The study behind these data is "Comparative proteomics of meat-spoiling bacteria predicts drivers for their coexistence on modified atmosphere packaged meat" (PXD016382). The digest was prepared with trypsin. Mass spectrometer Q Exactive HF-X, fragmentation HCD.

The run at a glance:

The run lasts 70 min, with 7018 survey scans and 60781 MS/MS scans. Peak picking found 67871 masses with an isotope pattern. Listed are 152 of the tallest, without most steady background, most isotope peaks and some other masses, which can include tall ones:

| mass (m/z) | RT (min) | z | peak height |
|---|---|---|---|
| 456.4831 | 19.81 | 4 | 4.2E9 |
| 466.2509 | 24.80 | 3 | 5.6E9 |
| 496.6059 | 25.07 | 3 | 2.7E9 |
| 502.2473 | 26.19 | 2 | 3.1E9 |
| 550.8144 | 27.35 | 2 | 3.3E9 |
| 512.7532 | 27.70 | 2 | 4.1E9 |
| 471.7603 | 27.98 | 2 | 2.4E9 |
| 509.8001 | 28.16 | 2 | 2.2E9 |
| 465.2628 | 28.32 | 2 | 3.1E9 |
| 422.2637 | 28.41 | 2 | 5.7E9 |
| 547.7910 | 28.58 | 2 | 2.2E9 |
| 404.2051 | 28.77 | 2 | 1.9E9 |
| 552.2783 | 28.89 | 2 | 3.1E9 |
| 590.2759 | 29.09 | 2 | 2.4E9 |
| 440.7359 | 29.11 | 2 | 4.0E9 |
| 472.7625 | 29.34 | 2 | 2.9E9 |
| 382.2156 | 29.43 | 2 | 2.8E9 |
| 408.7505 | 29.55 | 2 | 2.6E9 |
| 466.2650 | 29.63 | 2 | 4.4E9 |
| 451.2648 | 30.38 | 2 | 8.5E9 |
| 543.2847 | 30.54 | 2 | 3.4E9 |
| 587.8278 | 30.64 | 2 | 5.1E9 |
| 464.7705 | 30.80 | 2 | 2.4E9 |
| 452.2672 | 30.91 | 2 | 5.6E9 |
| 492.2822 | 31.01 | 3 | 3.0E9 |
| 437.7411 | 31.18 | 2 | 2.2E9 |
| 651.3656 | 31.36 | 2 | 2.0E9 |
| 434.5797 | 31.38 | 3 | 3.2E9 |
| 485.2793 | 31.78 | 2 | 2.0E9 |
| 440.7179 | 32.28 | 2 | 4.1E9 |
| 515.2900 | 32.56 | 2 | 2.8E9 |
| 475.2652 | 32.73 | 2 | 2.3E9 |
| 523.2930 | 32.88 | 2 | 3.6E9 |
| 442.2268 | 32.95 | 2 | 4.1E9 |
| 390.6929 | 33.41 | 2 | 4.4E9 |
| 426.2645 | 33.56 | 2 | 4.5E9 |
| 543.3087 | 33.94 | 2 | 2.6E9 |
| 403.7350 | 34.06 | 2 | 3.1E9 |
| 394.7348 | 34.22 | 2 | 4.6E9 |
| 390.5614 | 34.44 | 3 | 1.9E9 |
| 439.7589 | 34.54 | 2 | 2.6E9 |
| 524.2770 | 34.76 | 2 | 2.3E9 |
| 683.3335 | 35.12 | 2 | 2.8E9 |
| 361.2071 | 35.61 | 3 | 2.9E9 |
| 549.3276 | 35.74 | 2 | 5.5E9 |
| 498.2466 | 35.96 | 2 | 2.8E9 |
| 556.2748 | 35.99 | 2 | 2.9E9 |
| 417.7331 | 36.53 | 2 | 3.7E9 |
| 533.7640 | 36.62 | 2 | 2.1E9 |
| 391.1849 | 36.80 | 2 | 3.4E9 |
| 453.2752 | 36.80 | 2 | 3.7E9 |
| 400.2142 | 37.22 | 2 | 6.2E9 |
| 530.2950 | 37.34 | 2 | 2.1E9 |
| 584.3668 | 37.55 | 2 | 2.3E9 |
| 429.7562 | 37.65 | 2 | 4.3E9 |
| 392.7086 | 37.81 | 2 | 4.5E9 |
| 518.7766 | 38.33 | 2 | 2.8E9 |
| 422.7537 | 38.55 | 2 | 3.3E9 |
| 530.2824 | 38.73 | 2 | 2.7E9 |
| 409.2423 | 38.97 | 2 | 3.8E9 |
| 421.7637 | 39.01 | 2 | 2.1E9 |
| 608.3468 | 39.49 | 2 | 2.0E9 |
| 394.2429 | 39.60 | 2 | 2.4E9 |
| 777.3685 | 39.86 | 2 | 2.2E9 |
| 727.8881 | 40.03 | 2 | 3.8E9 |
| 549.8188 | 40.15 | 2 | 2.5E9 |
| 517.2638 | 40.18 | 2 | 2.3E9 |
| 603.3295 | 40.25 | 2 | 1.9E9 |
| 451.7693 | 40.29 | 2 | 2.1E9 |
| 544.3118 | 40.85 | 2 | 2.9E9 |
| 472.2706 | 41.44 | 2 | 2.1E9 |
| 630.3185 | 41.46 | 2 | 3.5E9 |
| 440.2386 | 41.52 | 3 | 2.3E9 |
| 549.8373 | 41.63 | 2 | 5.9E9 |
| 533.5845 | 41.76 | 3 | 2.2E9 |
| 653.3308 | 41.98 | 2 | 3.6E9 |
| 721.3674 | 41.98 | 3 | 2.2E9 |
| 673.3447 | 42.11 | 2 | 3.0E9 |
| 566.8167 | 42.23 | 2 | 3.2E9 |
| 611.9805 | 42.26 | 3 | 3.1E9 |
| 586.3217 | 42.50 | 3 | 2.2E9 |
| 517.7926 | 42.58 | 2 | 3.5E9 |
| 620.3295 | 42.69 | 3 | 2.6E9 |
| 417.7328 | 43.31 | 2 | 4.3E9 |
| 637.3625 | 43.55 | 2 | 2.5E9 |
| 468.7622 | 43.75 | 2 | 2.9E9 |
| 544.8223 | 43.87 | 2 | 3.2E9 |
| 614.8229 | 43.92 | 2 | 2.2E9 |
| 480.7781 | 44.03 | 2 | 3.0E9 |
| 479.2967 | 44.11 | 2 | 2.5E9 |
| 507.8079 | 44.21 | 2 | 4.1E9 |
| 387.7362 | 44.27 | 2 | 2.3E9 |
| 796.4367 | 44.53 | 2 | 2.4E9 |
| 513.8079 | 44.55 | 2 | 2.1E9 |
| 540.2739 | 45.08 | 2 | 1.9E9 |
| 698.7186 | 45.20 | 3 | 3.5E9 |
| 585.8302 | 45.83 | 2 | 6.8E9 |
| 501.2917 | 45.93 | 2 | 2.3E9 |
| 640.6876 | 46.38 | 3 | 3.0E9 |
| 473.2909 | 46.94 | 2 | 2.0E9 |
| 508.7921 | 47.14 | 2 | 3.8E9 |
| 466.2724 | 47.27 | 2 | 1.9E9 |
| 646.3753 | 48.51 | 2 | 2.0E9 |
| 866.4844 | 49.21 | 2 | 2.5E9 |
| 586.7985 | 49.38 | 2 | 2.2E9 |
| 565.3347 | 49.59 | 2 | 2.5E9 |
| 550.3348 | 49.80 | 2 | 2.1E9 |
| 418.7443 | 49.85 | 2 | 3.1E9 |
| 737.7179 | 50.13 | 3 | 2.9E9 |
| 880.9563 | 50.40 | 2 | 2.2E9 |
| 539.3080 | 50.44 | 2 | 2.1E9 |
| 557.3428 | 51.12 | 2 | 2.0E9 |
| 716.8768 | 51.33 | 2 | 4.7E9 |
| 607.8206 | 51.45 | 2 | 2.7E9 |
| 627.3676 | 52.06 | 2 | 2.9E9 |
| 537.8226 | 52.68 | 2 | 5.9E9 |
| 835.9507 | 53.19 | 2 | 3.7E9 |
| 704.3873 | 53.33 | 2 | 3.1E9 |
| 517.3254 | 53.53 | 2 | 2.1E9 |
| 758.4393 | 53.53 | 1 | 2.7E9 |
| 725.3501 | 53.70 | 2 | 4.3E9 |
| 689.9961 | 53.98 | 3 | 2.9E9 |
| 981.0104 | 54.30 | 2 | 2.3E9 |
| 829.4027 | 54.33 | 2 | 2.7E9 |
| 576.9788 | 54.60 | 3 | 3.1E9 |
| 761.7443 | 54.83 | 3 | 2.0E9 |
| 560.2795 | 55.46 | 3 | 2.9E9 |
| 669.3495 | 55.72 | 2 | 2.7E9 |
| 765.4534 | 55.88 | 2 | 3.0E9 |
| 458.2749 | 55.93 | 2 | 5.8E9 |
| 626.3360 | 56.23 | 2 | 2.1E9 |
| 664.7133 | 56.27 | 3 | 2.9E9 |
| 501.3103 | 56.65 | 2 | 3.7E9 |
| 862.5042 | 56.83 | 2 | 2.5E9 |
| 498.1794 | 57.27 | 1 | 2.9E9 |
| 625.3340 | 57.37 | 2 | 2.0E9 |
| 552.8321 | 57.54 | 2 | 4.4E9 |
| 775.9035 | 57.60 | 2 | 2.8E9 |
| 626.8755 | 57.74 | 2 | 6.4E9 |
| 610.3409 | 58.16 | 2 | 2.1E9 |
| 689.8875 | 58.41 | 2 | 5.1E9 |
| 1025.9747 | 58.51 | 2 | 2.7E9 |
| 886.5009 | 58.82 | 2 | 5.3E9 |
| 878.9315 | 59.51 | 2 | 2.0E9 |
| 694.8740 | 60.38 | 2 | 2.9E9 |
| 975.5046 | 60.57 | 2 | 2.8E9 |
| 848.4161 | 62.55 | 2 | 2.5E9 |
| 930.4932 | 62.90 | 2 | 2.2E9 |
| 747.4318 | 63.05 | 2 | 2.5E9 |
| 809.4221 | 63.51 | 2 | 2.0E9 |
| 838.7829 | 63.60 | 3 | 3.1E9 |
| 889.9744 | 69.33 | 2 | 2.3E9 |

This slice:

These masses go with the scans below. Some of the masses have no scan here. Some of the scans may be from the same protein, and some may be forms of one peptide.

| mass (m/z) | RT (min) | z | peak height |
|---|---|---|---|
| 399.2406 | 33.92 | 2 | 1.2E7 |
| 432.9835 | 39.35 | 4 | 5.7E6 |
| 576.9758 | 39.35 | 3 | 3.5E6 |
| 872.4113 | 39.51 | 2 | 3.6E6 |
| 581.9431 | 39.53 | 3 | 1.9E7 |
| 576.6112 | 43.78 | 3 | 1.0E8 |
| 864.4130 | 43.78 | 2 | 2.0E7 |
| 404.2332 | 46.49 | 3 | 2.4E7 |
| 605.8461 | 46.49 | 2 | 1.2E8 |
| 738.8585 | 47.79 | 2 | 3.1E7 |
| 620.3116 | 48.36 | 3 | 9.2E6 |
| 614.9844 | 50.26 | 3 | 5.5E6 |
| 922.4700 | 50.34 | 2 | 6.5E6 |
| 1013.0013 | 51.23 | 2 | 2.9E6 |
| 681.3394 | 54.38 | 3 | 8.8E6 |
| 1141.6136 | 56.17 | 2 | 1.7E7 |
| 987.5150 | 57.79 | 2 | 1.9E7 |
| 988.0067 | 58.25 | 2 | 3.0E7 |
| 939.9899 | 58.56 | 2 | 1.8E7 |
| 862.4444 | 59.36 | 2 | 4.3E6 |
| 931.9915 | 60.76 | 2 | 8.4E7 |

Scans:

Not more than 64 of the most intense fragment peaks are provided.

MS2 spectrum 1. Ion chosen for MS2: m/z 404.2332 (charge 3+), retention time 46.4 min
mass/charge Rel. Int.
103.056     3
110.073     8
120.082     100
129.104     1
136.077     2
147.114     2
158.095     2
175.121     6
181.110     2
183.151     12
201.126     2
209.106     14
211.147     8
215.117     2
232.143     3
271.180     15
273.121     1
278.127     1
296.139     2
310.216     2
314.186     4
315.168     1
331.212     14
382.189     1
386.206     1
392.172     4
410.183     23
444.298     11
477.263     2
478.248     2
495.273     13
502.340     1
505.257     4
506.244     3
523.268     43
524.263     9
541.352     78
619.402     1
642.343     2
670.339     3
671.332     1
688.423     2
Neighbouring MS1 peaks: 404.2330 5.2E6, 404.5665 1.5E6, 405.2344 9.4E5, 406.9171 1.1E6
Interpreted peaks:
175.121 y1
232.143 y2
331.212 y3
444.298 y4
541.352 y5
271.180 y5 2+
688.423 y6
209.106 b2
296.139 b3
410.183 b4
523.268 b5
670.339 b6
158.095 y1-NH3
215.117 y2-NH3
314.186 y3-NH3
278.127 b3-H2O
392.172 b4-H2O
505.257 b5-H2O
506.244 b5-NH3
181.110 a2
382.189 a4
495.273 a5
642.343 a6
183.151 int. PI-CO
211.147 int. PI
273.121 int. ASN
310.216 int. PIV
315.168 int. SNL
386.206 int. ASNL
110.073 imm(H)
120.082 imm(F)
Assignment: HASNLFPIVGR
Probability correct: 0.99

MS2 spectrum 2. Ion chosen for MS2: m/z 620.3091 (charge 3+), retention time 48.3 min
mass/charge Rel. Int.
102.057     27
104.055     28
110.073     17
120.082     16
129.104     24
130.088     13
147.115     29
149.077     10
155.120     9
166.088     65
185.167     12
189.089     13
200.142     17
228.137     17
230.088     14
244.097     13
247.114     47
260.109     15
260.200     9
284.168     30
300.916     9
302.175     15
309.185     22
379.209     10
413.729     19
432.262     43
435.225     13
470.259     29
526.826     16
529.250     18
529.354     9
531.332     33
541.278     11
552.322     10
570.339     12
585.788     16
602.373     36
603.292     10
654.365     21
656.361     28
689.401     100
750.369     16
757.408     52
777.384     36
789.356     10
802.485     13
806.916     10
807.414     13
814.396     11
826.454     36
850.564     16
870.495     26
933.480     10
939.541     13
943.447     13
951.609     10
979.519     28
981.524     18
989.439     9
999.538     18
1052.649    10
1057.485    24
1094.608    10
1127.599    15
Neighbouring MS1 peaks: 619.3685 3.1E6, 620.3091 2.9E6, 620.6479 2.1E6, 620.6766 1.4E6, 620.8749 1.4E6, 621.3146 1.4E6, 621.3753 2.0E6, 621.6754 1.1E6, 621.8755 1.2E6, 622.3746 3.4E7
Interpreted peaks:
147.115 y1
470.259 y3
656.361 y5
757.408 y6
379.209 y6 2+
870.495 y7
999.538 y8
1127.599 y10
750.369 y13 2+
806.916 y14 2+
247.114 b2
603.292 b5
789.356 b7
989.439 b9
129.104 y1-H2O
130.088 y1-NH3
981.524 y8-H2O
302.175 int. LTS
102.057 imm(E)
104.055 imm(M)
110.073 imm(H)
807.414 y14 2+ iso1
Assignment: VM[+15.9949]INEEGAELTSVWHK
Probability correct: 0.90

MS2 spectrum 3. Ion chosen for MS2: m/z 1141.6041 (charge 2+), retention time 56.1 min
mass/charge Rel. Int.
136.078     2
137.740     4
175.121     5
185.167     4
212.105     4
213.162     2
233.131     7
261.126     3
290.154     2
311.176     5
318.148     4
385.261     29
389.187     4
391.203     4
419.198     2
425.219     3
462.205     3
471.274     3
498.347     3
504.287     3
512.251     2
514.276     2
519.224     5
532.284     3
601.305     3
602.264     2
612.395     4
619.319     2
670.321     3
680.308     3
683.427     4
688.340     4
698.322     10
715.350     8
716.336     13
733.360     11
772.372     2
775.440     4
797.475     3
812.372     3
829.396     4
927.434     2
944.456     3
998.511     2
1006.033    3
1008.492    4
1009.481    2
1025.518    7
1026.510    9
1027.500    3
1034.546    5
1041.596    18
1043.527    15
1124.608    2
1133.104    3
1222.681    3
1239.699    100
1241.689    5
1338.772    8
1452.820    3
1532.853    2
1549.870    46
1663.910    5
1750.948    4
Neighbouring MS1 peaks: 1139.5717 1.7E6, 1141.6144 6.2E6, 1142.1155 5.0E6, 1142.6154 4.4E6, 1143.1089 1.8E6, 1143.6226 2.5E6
Interpreted peaks:
175.121 y1
385.261 y3
498.347 y4
612.395 y5
683.427 y6
797.475 y7
1041.596 y9
1239.699 y11
1338.772 y12
1452.820 y13
1549.870 y14
775.440 y14 2+
1663.910 y15
1750.948 y16
1006.033 y18 2+
1034.546 y19 2+
532.284 b5
619.319 b6
733.360 b7
944.456 b9
1043.527 b10
1222.681 y11-NH3
1532.853 y14-NH3
514.276 b5-H2O
601.305 b6-H2O
715.350 b7-H2O
716.336 b7-NH3
927.434 b9-NH3
1025.518 b10-H2O
1026.510 b10-NH3
504.287 a5
1133.104 prec-NH3 2+
212.105 int. NP
233.131 int. PY-CO
261.126 int. PY
311.176 int. PNV
318.148 int. GPY
419.198 int. TGPY
425.219 int. NPNV
462.205 int. PYSN
136.078 imm(Y)
Assignment: LTGPYSNPNVPTPFNANIPLR
Probability correct: 0.90

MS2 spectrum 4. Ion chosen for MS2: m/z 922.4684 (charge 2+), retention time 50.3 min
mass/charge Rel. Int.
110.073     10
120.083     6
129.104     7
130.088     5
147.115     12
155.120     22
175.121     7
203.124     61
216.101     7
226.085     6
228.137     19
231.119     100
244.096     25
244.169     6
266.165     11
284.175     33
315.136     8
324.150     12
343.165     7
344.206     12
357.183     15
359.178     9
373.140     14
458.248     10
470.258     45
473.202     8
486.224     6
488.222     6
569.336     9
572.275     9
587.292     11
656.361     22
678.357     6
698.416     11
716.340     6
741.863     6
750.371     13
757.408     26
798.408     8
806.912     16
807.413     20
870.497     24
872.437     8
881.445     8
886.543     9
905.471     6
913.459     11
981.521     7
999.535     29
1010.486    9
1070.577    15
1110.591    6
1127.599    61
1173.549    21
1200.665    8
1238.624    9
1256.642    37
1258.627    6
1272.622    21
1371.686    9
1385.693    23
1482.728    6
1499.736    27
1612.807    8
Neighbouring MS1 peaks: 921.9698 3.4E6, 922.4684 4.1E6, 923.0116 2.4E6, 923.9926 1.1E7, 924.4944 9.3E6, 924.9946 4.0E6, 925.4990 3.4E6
Interpreted peaks:
147.115 y1
284.175 y2
470.258 y3
656.361 y5
757.408 y6
870.497 y7
999.535 y8
1070.577 y9
1127.599 y10
1256.642 y11
1385.693 y12
1499.736 y13
750.371 y13 2+
1612.807 y14
806.912 y14 2+
872.437 y15 2+
231.119 b2
344.206 b3
458.248 b4
587.292 b5
716.340 b6
129.104 y1-H2O
130.088 y1-NH3
266.165 y2-H2O
981.521 y8-H2O
1238.624 y11-H2O
741.863 y13-NH3 2+
203.124 a2
913.459 prec-NH3 2+
216.101 int. NE-CO
226.085 int. NE-H2O
228.137 int. IN
244.096 int. NE
324.150 int. WH
357.183 int. INE
359.178 int. MIN
373.140 int. NEE
486.224 int. INEE
488.222 int. MINE
110.073 imm(H)
807.413 y14 2+ iso1
Assignment: VMINEEGAELTSVWHK picked at isotope +1
Probability correct: 0.99

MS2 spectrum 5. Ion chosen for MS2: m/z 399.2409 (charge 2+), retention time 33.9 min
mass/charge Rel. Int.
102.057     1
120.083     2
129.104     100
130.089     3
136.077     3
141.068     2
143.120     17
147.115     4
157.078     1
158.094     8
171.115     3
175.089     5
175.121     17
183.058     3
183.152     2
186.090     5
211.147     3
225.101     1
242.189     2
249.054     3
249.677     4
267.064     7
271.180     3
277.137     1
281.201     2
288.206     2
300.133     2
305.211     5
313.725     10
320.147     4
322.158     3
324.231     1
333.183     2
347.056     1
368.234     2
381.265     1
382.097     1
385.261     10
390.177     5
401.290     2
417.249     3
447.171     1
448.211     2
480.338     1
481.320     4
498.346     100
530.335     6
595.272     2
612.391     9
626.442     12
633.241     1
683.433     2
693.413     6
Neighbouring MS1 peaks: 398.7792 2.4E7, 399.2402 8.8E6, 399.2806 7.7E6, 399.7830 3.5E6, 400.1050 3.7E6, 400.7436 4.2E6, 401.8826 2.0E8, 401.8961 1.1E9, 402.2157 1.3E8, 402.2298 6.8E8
Against scan 3, this peptide measures about 1484.73 Da lighter. Recurring here: that scan's y1, y3, y4, y5 and y6.
Interpreted peaks:
175.121 y1
288.206 y2
385.261 y3
498.346 y4
249.677 y4 2+
612.391 y5
683.433 y6
186.090 b2
300.133 b3
271.180 y2-NH3
368.234 y3-NH3
480.338 y4-H2O
481.320 y4-NH3
158.094 a2
183.152 int. IP-CO
211.147 int. IP
324.231 int. IPL
Assignment: NANIPLR
Probability correct: 0.99

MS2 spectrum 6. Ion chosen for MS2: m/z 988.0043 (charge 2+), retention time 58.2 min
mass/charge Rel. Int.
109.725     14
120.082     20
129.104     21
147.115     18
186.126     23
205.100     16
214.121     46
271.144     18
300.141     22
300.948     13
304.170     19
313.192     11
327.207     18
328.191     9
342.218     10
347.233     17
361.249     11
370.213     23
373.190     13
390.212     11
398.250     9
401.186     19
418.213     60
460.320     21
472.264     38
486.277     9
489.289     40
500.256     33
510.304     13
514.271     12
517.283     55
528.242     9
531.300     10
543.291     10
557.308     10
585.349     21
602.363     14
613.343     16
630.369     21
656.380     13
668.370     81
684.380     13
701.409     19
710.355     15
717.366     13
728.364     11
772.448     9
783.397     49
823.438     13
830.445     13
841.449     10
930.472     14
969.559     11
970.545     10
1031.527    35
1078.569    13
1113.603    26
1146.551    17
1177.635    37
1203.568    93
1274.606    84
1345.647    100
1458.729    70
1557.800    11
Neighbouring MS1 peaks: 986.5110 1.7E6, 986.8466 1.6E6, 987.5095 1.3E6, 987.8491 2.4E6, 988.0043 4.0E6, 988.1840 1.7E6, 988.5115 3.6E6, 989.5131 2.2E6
Interpreted peaks:
147.115 y1
347.233 y3
510.304 y4
668.370 y6
783.397 y7
930.472 y8
1031.527 y9
1146.551 y10
1203.568 y11
1274.606 y12
1345.647 y13
1458.729 y14
1557.800 y15
205.100 b2
304.170 b3
418.213 b4
517.283 b5
630.369 b6
701.409 b7
772.448 b8
129.104 y1-H2O
401.186 b4-NH3
500.256 b5-NH3
613.343 b6-NH3
684.380 b7-NH3
489.289 a5
186.126 int. VN-CO
214.121 int. VN
271.144 int. GVN
313.192 int. VNV
327.207 int. NVL
370.213 int. GVNV
120.082 imm(F)
Assignment: FGVNVLAAGDTFN[+0.9840]GTYSLK
Probability correct: 0.99

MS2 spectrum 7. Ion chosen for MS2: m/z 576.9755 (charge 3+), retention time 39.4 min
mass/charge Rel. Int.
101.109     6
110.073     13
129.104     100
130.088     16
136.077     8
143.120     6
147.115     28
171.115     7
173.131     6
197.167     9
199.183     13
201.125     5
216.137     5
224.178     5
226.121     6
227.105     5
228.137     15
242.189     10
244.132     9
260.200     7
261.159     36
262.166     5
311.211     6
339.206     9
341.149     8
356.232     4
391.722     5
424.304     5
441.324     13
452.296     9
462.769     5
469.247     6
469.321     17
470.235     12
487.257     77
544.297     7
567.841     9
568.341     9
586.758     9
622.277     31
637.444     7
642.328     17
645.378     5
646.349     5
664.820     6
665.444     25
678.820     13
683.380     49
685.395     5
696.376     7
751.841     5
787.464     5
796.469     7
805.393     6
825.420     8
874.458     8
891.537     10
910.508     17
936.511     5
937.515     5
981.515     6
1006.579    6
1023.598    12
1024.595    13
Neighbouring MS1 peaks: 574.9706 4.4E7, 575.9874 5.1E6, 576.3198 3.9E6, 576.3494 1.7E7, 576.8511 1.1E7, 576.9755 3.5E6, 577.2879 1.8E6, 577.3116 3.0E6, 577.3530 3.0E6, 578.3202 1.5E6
Interpreted peaks:
147.115 y1
260.200 y2
787.464 y7
462.769 y8 2+
544.297 y9 2+
642.328 b5
805.393 b6
586.758 b9 2+
622.277 b10 2+
678.820 b11 2+
129.104 y1-H2O
130.088 y1-NH3
242.189 y2-H2O
101.109 imm(K)
110.073 imm(H)
136.077 imm(Y)
Assignment: LRQEDYHDDAIILK
Probability correct: 0.99
Probably mixed in: VAGVEGISYTR, 2+, precursor 576.31. Ions: b2 171.115, b3 228.137, y6 696.376, y7 825.420, y9 981.515

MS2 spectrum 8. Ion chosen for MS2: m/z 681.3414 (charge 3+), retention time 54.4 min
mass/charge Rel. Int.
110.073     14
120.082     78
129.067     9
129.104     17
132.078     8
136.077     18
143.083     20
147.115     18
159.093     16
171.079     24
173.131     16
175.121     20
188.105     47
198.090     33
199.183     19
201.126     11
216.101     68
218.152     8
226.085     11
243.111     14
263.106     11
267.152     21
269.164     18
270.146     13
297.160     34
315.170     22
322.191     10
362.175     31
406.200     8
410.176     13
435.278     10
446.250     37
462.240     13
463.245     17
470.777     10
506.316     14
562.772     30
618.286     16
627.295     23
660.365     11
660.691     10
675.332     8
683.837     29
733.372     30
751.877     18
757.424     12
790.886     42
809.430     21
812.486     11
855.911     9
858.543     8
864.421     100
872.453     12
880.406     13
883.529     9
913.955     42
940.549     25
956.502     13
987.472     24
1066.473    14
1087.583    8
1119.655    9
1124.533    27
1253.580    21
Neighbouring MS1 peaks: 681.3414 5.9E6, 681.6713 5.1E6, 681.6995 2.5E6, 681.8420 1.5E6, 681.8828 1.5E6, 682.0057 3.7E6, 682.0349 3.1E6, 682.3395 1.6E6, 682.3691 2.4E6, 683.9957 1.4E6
Interpreted peaks:
175.121 y1
322.191 y2
435.278 y3
506.316 y4
757.424 y6
872.453 y7
987.472 y8
1124.533 y9
562.772 y9 2+
1253.580 y10
627.295 y10 2+
683.837 y11 2+
733.372 y12 2+
790.886 y13 2+
864.421 y14 2+
913.955 y15 2+
216.101 b2
315.170 b3
462.240 b4
618.286 y10-H2O 2+
855.911 y14-NH3 2+
198.090 b2-H2O
297.160 b3-H2O
188.105 a2
675.332 prec-H2O 3+
173.131 int. TV-CO
201.126 int. TV
263.106 int. FD
362.175 int. VFD
110.073 imm(H)
120.082 imm(F)
Assignment: NTVFDVIEHDDNHALFR
Probability correct: 0.99

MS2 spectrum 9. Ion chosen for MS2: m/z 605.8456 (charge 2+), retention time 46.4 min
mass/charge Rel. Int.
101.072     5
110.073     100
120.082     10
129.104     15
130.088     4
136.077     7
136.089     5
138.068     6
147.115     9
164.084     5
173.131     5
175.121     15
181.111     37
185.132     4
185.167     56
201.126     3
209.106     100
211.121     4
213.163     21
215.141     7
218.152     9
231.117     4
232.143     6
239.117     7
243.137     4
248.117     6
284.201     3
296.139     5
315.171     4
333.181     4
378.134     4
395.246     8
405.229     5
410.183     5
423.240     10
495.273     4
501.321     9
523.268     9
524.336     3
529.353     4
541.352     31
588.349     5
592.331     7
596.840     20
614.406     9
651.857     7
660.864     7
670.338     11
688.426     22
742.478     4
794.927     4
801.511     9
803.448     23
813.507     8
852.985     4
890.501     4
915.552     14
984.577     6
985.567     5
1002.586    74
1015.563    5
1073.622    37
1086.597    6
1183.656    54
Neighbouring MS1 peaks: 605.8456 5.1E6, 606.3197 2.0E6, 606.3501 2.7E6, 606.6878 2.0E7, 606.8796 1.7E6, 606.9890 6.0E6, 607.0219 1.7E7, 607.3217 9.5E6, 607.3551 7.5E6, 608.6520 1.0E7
The same neutral mass as scan 1, at another charge and at about the same time. Shared peaks include scan 1's b3, b4, b5, b6, y1, y2, y5 and y6.
Interpreted peaks:
175.121 y1
232.143 y2
541.352 y5
688.426 y6
801.511 y7
915.552 y8
1002.586 y9
1073.622 y10
209.106 b2
296.139 b3
410.183 b4
523.268 b5
670.338 b6
984.577 y9-H2O
985.567 y9-NH3
181.111 a2
495.273 a5
596.840 prec-H2O 2+
315.171 int. SNL
110.073 imm(H)
120.082 imm(F)
Assignment: HASNLFPIVGR
Probability correct: 0.99
Probably mixed in: LVALTHPASDAQLNVIR, 3+, precursor 606.69. Ions: b2 213.163, b3 284.201, y4 501.321, y5 614.406, y7 813.507, y9 1015.563, y10 1086.597, y11 1183.656

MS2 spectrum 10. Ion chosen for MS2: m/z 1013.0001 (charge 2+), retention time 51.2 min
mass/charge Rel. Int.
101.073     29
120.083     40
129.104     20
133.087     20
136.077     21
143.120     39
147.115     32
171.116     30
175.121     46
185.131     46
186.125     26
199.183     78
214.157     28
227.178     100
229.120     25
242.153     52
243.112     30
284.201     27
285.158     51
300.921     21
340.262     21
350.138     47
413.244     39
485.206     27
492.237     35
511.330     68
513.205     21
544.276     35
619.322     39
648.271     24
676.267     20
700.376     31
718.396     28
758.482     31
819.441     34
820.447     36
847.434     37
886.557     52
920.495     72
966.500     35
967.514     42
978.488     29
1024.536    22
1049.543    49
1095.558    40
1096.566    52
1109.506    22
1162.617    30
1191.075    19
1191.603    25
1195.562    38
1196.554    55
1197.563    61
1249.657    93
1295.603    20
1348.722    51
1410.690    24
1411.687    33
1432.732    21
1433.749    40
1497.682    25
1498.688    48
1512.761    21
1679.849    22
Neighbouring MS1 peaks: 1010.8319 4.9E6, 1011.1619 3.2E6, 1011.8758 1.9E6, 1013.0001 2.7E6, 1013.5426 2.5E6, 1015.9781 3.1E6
Interpreted peaks:
175.121 y1
920.495 y7
1049.543 y8
1162.617 y9
1249.657 y10
1348.722 y11
350.138 b3
513.205 b4
676.267 b5
485.206 a4
648.271 a5
120.083 imm(F)
136.077 imm(Y)
Assignment: FSDYYVSIEPEKLYDR picked at isotope +1
Probability correct: 0.99

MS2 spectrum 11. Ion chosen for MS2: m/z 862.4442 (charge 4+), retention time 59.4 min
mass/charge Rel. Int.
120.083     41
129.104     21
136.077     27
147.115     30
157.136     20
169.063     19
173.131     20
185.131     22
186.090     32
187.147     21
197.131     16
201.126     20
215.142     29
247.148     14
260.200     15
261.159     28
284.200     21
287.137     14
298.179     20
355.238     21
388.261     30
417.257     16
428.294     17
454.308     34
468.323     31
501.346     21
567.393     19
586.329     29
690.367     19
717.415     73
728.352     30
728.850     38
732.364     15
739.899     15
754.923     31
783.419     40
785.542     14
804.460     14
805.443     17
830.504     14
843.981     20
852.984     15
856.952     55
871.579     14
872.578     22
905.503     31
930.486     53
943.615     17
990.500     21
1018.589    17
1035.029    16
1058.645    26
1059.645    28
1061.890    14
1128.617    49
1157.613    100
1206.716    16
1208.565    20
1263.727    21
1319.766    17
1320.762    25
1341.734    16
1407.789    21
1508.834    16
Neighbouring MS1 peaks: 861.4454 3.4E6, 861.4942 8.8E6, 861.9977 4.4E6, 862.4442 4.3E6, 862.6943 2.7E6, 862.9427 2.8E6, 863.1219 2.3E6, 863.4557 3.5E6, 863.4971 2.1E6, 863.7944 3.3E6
Interpreted peaks:
147.115 y1
261.159 y3
586.329 y6
1128.617 y11
690.367 y14 2+
739.899 y15 2+
783.419 y16 2+
856.952 y17 2+
930.486 y18 2+
185.131 b2
129.104 y1-H2O
728.352 b13-H2O 2+
157.136 a2
120.083 imm(F)
136.077 imm(Y)
728.850 b13-H2O 2+ iso1
Assignment: IAYIVHNTDTEESLFFSVGGHPAFNLPLDGGK picked at isotope +1
Probability correct: 0.85
Alternatives: none of these 0.15

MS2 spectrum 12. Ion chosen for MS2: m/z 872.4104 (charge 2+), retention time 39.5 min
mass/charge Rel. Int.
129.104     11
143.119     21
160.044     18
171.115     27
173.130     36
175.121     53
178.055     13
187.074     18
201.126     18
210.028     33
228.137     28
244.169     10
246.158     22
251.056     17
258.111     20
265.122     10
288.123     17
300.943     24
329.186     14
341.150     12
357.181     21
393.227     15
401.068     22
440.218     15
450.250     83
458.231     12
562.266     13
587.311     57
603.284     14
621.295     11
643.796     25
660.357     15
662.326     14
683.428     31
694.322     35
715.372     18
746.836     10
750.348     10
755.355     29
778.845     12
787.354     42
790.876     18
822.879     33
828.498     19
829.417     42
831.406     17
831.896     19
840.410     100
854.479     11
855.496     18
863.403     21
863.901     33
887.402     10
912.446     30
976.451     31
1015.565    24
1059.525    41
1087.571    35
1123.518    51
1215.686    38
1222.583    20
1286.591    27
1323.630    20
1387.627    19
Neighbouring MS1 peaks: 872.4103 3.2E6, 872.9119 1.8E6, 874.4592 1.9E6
Interpreted peaks:
175.121 y1
246.158 y2
393.227 y3
450.250 y4
587.311 y5
715.372 y6
829.417 y7
976.451 y8
1123.518 y9
562.266 y9 2+
1286.591 y10
643.796 y10 2+
1387.627 y11
694.322 y11 2+
787.354 y13 2+
822.879 y14 2+
171.115 b2
228.137 b3
357.181 b4
458.231 b5
621.295 b6
1059.525 y9-CH4SO
1222.583 y10-CH4SO
1323.630 y11-CH4SO
662.326 y11-CH4SO 2+
755.355 y13-CH4SO 2+
778.845 y13-NH3 2+
790.876 y14-CH4SO 2+
440.218 b5-H2O
603.284 b6-H2O
750.348 b7-H2O
143.119 a2
329.186 a4
840.410 prec-CH4SO 2+
863.403 prec-H2O 2+
863.901 prec-NH3 2+
187.074 int. GE
258.111 int. AGE
265.122 int. TY
288.123 int. GET
Assignment: VAGETYFM[+15.9949]NQHGFAR
Probability correct: 0.99

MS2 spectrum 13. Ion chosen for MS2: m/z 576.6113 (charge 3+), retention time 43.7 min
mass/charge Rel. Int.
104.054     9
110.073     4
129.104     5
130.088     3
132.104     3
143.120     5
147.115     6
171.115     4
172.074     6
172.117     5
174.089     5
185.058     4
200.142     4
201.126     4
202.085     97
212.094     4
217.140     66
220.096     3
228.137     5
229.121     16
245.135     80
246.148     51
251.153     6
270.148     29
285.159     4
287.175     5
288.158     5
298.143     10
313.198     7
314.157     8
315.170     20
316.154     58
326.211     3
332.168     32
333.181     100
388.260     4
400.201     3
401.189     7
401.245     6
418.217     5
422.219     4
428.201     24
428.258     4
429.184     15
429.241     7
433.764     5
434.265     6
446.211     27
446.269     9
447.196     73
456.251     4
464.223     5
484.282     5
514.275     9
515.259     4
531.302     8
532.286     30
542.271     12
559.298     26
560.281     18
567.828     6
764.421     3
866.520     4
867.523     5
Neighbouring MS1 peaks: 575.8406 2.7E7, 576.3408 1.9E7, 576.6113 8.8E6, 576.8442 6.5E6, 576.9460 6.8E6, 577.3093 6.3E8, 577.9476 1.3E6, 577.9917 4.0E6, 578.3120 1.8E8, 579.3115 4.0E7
Interpreted peaks:
171.115 b2
228.137 b3
143.120 a2
200.142 a3
104.054 imm(M)
110.073 imm(H)
Assignment: VAGETYFMNQHGFAR
Probability correct: 0.60
Alternatives: none of these 0.40

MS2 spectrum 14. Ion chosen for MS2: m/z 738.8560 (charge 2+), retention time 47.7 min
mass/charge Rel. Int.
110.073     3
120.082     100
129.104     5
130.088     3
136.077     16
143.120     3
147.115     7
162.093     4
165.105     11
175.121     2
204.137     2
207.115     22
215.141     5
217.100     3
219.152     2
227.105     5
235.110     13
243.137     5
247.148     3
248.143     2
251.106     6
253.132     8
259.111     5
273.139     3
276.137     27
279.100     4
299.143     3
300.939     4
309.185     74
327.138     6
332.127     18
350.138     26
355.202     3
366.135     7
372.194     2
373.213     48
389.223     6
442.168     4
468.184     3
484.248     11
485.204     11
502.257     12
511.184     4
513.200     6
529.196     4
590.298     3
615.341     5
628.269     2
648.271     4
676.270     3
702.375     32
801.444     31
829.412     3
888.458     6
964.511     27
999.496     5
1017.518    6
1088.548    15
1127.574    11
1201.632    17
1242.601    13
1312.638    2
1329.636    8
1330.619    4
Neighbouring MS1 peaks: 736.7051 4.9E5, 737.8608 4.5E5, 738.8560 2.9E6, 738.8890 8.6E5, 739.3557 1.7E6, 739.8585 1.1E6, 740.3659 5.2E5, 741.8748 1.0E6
Interpreted peaks:
147.115 y1
373.213 y3
502.257 y4
615.341 y5
702.375 y6
801.444 y7
964.511 y8
1127.574 y9
1242.601 y10
1329.636 y11
235.110 b2
350.138 b3
513.200 b4
676.270 b5
129.104 y1-H2O
130.088 y1-NH3
355.202 y3-H2O
484.248 y4-H2O
217.100 b2-H2O
332.127 b3-H2O
207.115 a2
648.271 a5
215.141 int. IE-CO
227.105 int. EP
243.137 int. IE
251.106 int. DY-CO
279.100 int. DY
299.143 int. YY-CO
327.138 int. YY
366.135 int. SDY
442.168 int. DYY
529.196 int. SDYY
120.082 imm(F)
136.077 imm(Y)
Assignment: FSDYYVSIEPEK
Probability correct: 0.99

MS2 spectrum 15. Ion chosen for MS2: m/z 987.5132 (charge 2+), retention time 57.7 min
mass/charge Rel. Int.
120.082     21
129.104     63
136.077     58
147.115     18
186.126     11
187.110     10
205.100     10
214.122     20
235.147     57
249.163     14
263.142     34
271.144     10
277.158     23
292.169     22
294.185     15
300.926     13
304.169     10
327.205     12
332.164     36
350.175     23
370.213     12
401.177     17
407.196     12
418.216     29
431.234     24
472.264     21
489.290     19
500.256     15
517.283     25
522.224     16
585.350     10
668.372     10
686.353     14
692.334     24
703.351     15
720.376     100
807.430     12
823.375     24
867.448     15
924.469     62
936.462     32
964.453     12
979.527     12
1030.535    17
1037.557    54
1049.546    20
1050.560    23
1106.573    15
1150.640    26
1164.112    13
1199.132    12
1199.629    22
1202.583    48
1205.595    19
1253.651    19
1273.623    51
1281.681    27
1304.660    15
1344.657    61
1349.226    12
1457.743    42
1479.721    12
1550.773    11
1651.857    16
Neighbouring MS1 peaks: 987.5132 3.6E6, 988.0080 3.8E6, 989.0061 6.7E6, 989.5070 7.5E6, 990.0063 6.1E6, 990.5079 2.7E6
Compared with scan 6, the neutral mass is about 0.98 Da lighter. The peaks in common include scan 6's b2, b3, b4, b5, y1 and y6. Moved by the same mass: scan 6's y9 to 1030.535, y11 to 1202.583, y12 to 1273.623, y13 to 1344.657, y14 to 1457.743.
Interpreted peaks:
147.115 y1
668.372 y6
1030.535 y9
1202.583 y11
1273.623 y12
1344.657 y13
1457.743 y14
205.100 b2
304.169 b3
418.216 b4
517.283 b5
129.104 y1-H2O
720.376 y14-H2O 2+
500.256 b5-NH3
489.290 a5
271.144 int. GVN
327.205 int. NVL
370.213 int. GVNV
120.082 imm(F)
136.077 imm(Y)
Assignment: FGVNVLAAGDTFNGTYSLK
Probability correct: 0.99
Probably mixed in: YKDDGLMILGFPSNQFK, 2+, precursor 987.00. Ions: b2 292.169, y2 294.185, b3 407.196, b4 522.224, b6 692.334, b7 823.375, y7 867.448, y8 924.469, b8 936.462, y9 1037.557, b9 1049.546, b10 1106.573, y10 1150.640, y11 1281.681

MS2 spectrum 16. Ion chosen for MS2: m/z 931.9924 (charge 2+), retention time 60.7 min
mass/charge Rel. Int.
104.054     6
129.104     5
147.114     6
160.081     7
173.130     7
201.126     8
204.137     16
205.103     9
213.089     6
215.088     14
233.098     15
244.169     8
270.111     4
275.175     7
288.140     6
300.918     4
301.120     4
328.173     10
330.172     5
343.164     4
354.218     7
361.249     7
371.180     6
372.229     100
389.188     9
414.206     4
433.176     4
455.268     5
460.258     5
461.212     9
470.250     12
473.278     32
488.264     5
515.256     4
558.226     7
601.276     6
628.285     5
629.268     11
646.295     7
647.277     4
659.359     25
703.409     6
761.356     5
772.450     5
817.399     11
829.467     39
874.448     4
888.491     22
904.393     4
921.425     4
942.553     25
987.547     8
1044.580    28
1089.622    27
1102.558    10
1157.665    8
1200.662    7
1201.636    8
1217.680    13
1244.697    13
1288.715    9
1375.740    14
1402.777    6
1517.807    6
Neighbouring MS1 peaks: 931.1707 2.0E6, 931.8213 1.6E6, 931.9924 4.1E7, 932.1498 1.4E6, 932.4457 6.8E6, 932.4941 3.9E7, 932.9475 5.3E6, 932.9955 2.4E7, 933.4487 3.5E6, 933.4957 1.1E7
Interpreted peaks:
147.114 y1
204.137 y2
275.175 y3
372.229 y4
473.278 y5
659.359 y6
772.450 y7
829.467 y8
942.553 y9
1089.622 y10
1217.680 y11
1288.715 y12
1402.777 y13
233.098 b2
461.212 b4
646.295 b6
921.425 b8
129.104 y1-H2O
354.218 y4-H2O
455.268 y5-H2O
1200.662 y11-NH3
215.088 b2-H2O
328.173 b3-H2O
558.226 b5-NH3
628.285 b6-H2O
629.268 b6-NH3
904.393 b8-NH3
205.103 a2
288.140 int. WT
301.120 int. DNA
330.172 int. TLD
343.164 int. LDN
414.206 int. LDNA
460.258 int. AQFL
104.054 imm(M)
Assignment: MTLDNAQFLGIWTPAGK
Probability correct: 0.99
Probably mixed in: SIMGVMSLGVGQGADVTIK, 2+, precursor 932.00. Ions: b2 201.126, y3 361.249, b4 389.188, y7 703.409, y9 888.491, y11 1044.580, y12 1157.665, y13 1244.697, y14 1375.740

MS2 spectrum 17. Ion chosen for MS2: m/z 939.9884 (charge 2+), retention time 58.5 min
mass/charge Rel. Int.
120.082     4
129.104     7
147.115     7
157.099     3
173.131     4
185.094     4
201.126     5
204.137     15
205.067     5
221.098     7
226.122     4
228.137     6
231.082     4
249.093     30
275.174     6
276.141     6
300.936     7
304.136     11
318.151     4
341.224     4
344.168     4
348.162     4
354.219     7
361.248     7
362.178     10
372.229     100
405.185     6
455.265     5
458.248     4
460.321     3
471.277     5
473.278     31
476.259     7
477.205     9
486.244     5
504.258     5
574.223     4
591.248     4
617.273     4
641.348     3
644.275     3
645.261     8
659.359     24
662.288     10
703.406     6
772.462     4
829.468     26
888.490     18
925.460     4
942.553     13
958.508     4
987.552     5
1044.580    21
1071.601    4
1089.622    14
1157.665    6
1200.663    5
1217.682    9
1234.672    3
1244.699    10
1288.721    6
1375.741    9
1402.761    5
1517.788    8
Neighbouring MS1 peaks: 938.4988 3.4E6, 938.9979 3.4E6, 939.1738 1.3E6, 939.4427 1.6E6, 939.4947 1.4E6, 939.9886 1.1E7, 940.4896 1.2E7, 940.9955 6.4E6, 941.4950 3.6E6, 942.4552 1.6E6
Compared with scan 16, the neutral mass is about 15.99 Da heavier. The peaks in common include that scan's y5, y6, y8, y9, y10, y11, y12 and y13. Moved by the same mass: that scan's b2 to 249.093, b4 to 477.205, b6 to 662.288.
Interpreted peaks:
147.115 y1
204.137 y2
275.174 y3
372.229 y4
473.278 y5
659.359 y6
829.468 y8
942.553 y9
1089.622 y10
1217.682 y11
1288.721 y12
1402.761 y13
1517.788 y14
249.093 b2
362.178 b3
477.205 b4
591.248 b5
662.288 b6
129.104 y1-H2O
354.219 y4-H2O
455.265 y5-H2O
641.348 y6-H2O
1071.601 y10-H2O
1200.663 y11-NH3
185.094 b2-CH4SO
231.082 b2-H2O
344.168 b3-H2O
574.223 b5-NH3
644.275 b6-H2O
645.261 b6-NH3
221.098 a2
226.122 int. PAG
458.248 int. GIWT
120.082 imm(F)
Assignment: M[+15.9949]TLDNAQFLGIWTPAGK
Probability correct: 0.99
Probably mixed in: SIM[+15.9949]GVMSLGVGQGADVTIK, 2+, precursor 940.00. Ions: b2 201.126, b3 348.162, y3 361.248, b4 405.185, y4 460.321, b5 504.258, y7 703.406, y9 888.490, y10 987.552, y11 1044.580, y12 1157.665, y13 1244.699, y14 1375.741

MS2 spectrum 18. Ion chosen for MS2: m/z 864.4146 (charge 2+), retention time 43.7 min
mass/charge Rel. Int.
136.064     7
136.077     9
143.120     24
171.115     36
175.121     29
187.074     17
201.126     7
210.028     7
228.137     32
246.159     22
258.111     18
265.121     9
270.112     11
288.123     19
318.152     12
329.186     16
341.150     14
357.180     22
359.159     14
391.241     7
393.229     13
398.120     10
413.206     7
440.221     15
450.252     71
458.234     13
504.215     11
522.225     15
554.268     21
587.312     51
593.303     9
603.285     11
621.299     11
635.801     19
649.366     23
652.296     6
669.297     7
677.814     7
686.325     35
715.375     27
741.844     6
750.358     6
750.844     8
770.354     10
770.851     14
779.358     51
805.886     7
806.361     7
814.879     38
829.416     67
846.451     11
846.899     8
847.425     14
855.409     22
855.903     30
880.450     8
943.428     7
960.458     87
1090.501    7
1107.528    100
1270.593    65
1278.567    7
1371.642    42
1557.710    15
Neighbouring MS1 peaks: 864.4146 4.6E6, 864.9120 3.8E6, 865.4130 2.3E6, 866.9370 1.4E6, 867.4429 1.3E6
Relative to scan 12, this peptide measures about 15.99 Da lighter. Shared peaks include scan 12's b6, y1, y2, y3, y4, y5, y6 and y7. Moved by the same mass, divided by the ion's charge: scan 12's y8 to 960.458, y9 to 1107.528, y9 2+ to 554.268, y10 to 1270.593, y10 2+ to 635.801.
Interpreted peaks:
175.121 y1
246.159 y2
393.229 y3
450.252 y4
587.312 y5
715.375 y6
829.416 y7
960.458 y8
1107.528 y9
554.268 y9 2+
1270.593 y10
635.801 y10 2+
1371.642 y11
686.325 y11 2+
750.844 y12 2+
1557.710 y13
779.358 y13 2+
814.879 y14 2+
171.115 b2
228.137 b3
357.180 b4
458.234 b5
621.299 b6
1278.567 b11
943.428 y8-NH3
1090.501 y9-NH3
677.814 y11-NH3 2+
741.844 y12-H2O 2+
770.354 y13-H2O 2+
770.851 y13-NH3 2+
806.361 y14-NH3 2+
440.221 b5-H2O
603.285 b6-H2O
750.358 b7-H2O
143.120 a2
329.186 a4
593.303 a6
855.409 prec-H2O 2+
855.903 prec-NH3 2+
187.074 int. GE
258.111 int. AGE
265.121 int. TY
270.112 int. GET-H2O
288.123 int. GET
359.159 int. AGET
136.077 imm(Y)
Assignment: VAGETYFMNQHGFAR
Probability correct: 0.99

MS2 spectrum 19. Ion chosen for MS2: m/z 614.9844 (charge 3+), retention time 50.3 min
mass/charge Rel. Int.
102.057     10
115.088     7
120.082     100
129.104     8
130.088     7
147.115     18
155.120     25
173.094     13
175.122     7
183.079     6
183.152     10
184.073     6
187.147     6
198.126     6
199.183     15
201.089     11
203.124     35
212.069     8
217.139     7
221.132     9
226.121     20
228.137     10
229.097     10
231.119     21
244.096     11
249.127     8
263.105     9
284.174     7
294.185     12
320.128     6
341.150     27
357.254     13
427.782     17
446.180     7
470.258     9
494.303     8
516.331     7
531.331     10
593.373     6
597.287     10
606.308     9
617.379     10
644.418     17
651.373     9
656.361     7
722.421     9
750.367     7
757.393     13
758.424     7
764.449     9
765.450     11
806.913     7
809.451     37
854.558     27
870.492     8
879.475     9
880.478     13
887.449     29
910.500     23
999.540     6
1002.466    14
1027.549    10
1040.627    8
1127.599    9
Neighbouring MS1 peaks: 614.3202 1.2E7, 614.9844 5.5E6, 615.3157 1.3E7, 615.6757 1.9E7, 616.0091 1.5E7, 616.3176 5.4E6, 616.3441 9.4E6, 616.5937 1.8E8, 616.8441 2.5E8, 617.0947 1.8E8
Compared with scan 2, this peptide measures about 15.97 Da lighter. Recurring here: scan 2's y1, y3, y5, y7, y8, y10, y13 2+ and y14 2+.
Interpreted peaks:
147.115 y1
284.174 y2
470.258 y3
656.361 y5
870.492 y7
999.540 y8
1127.599 y10
750.367 y13 2+
806.913 y14 2+
231.119 b2
129.104 y1-H2O
130.088 y1-NH3
203.124 a2
102.057 imm(E)
Assignment: VMINEEGAELTSVWHK
Probability correct: 0.99

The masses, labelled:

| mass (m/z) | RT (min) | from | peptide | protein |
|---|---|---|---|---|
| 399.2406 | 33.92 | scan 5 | NANIPLR | Aldose 1-epimerase family protein (A0AB35FZJ9) |
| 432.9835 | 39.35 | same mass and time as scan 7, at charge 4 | LRQEDYHDDAIILK | Aldose 1-epimerase family protein (A0AB35FZJ9) |
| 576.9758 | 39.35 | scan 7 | LRQEDYHDDAIILK | Aldose 1-epimerase family protein (A0AB35FZJ9) |
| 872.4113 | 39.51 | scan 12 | VAGETYFM[+15.9949]NQHGFAR | Aldose 1-epimerase family protein (A0AB35FZJ9) |
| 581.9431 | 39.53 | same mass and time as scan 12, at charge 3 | VAGETYFM[+15.9949]NQHGFAR | Aldose 1-epimerase family protein (A0AB35FZJ9) |
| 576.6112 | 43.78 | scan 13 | VAGETYFMNQHGFAR (uncertain) | Aldose 1-epimerase family protein (A0AB35FZJ9), if the peptide is right |
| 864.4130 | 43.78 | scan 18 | VAGETYFMNQHGFAR | Aldose 1-epimerase family protein (A0AB35FZJ9) |
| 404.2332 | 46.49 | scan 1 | HASNLFPIVGR | Aldose 1-epimerase family protein (A0AB35FZJ9) |
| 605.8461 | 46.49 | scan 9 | HASNLFPIVGR | Aldose 1-epimerase family protein (A0AB35FZJ9) |
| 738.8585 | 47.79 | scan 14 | FSDYYVSIEPEK | Aldose 1-epimerase family protein (A0AB35FZJ9) |
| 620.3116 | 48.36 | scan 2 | VM[+15.9949]INEEGAELTSVWHK | Aldose 1-epimerase family protein (A0AB35FZJ9) |
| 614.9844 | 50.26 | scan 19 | VMINEEGAELTSVWHK | Aldose 1-epimerase family protein (A0AB35FZJ9) |
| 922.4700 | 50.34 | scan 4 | VMINEEGAELTSVWHK picked at isotope +1 | Aldose 1-epimerase family protein (A0AB35FZJ9) |
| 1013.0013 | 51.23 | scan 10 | FSDYYVSIEPEKLYDR picked at isotope +1 | Aldose 1-epimerase family protein (A0AB35FZJ9) |
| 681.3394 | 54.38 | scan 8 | NTVFDVIEHDDNHALFR | Aldose 1-epimerase family protein (A0AB35FZJ9) |
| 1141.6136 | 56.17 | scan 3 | LTGPYSNPNVPTPFNANIPLR | Aldose 1-epimerase family protein (A0AB35FZJ9) |
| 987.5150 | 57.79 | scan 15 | FGVNVLAAGDTFNGTYSLK | Aldose 1-epimerase family protein (A0AB35FZJ9) |
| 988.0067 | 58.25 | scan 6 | FGVNVLAAGDTFN[+0.9840]GTYSLK | Aldose 1-epimerase family protein (A0AB35FZJ9) |
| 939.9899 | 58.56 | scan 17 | M[+15.9949]TLDNAQFLGIWTPAGK | Aldose 1-epimerase family protein (A0AB35FZJ9) |
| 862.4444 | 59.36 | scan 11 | IAYIVHNTDTEESLFFSVGGHPAFNLPLDGGK picked at isotope +1 | Aldose 1-epimerase family protein (A0AB35FZJ9) |
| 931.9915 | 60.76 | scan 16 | MTLDNAQFLGIWTPAGK | Aldose 1-epimerase family protein (A0AB35FZJ9) |

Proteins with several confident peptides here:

- Scans 1, 2, 3, 4, 5, 6, 7, 8, 9, 10, 11, 12, 14, 15, 16, 17, 18 and 19: 12 peptides of Aldose 1-epimerase family protein (KII88_06320, A0AB35FZJ9). These scans cover residues 11-26, 44-54, 62-93, 124-171, 174-208, 229-245 and 272-290 of its 292 residues. Scan 13 may belong here too.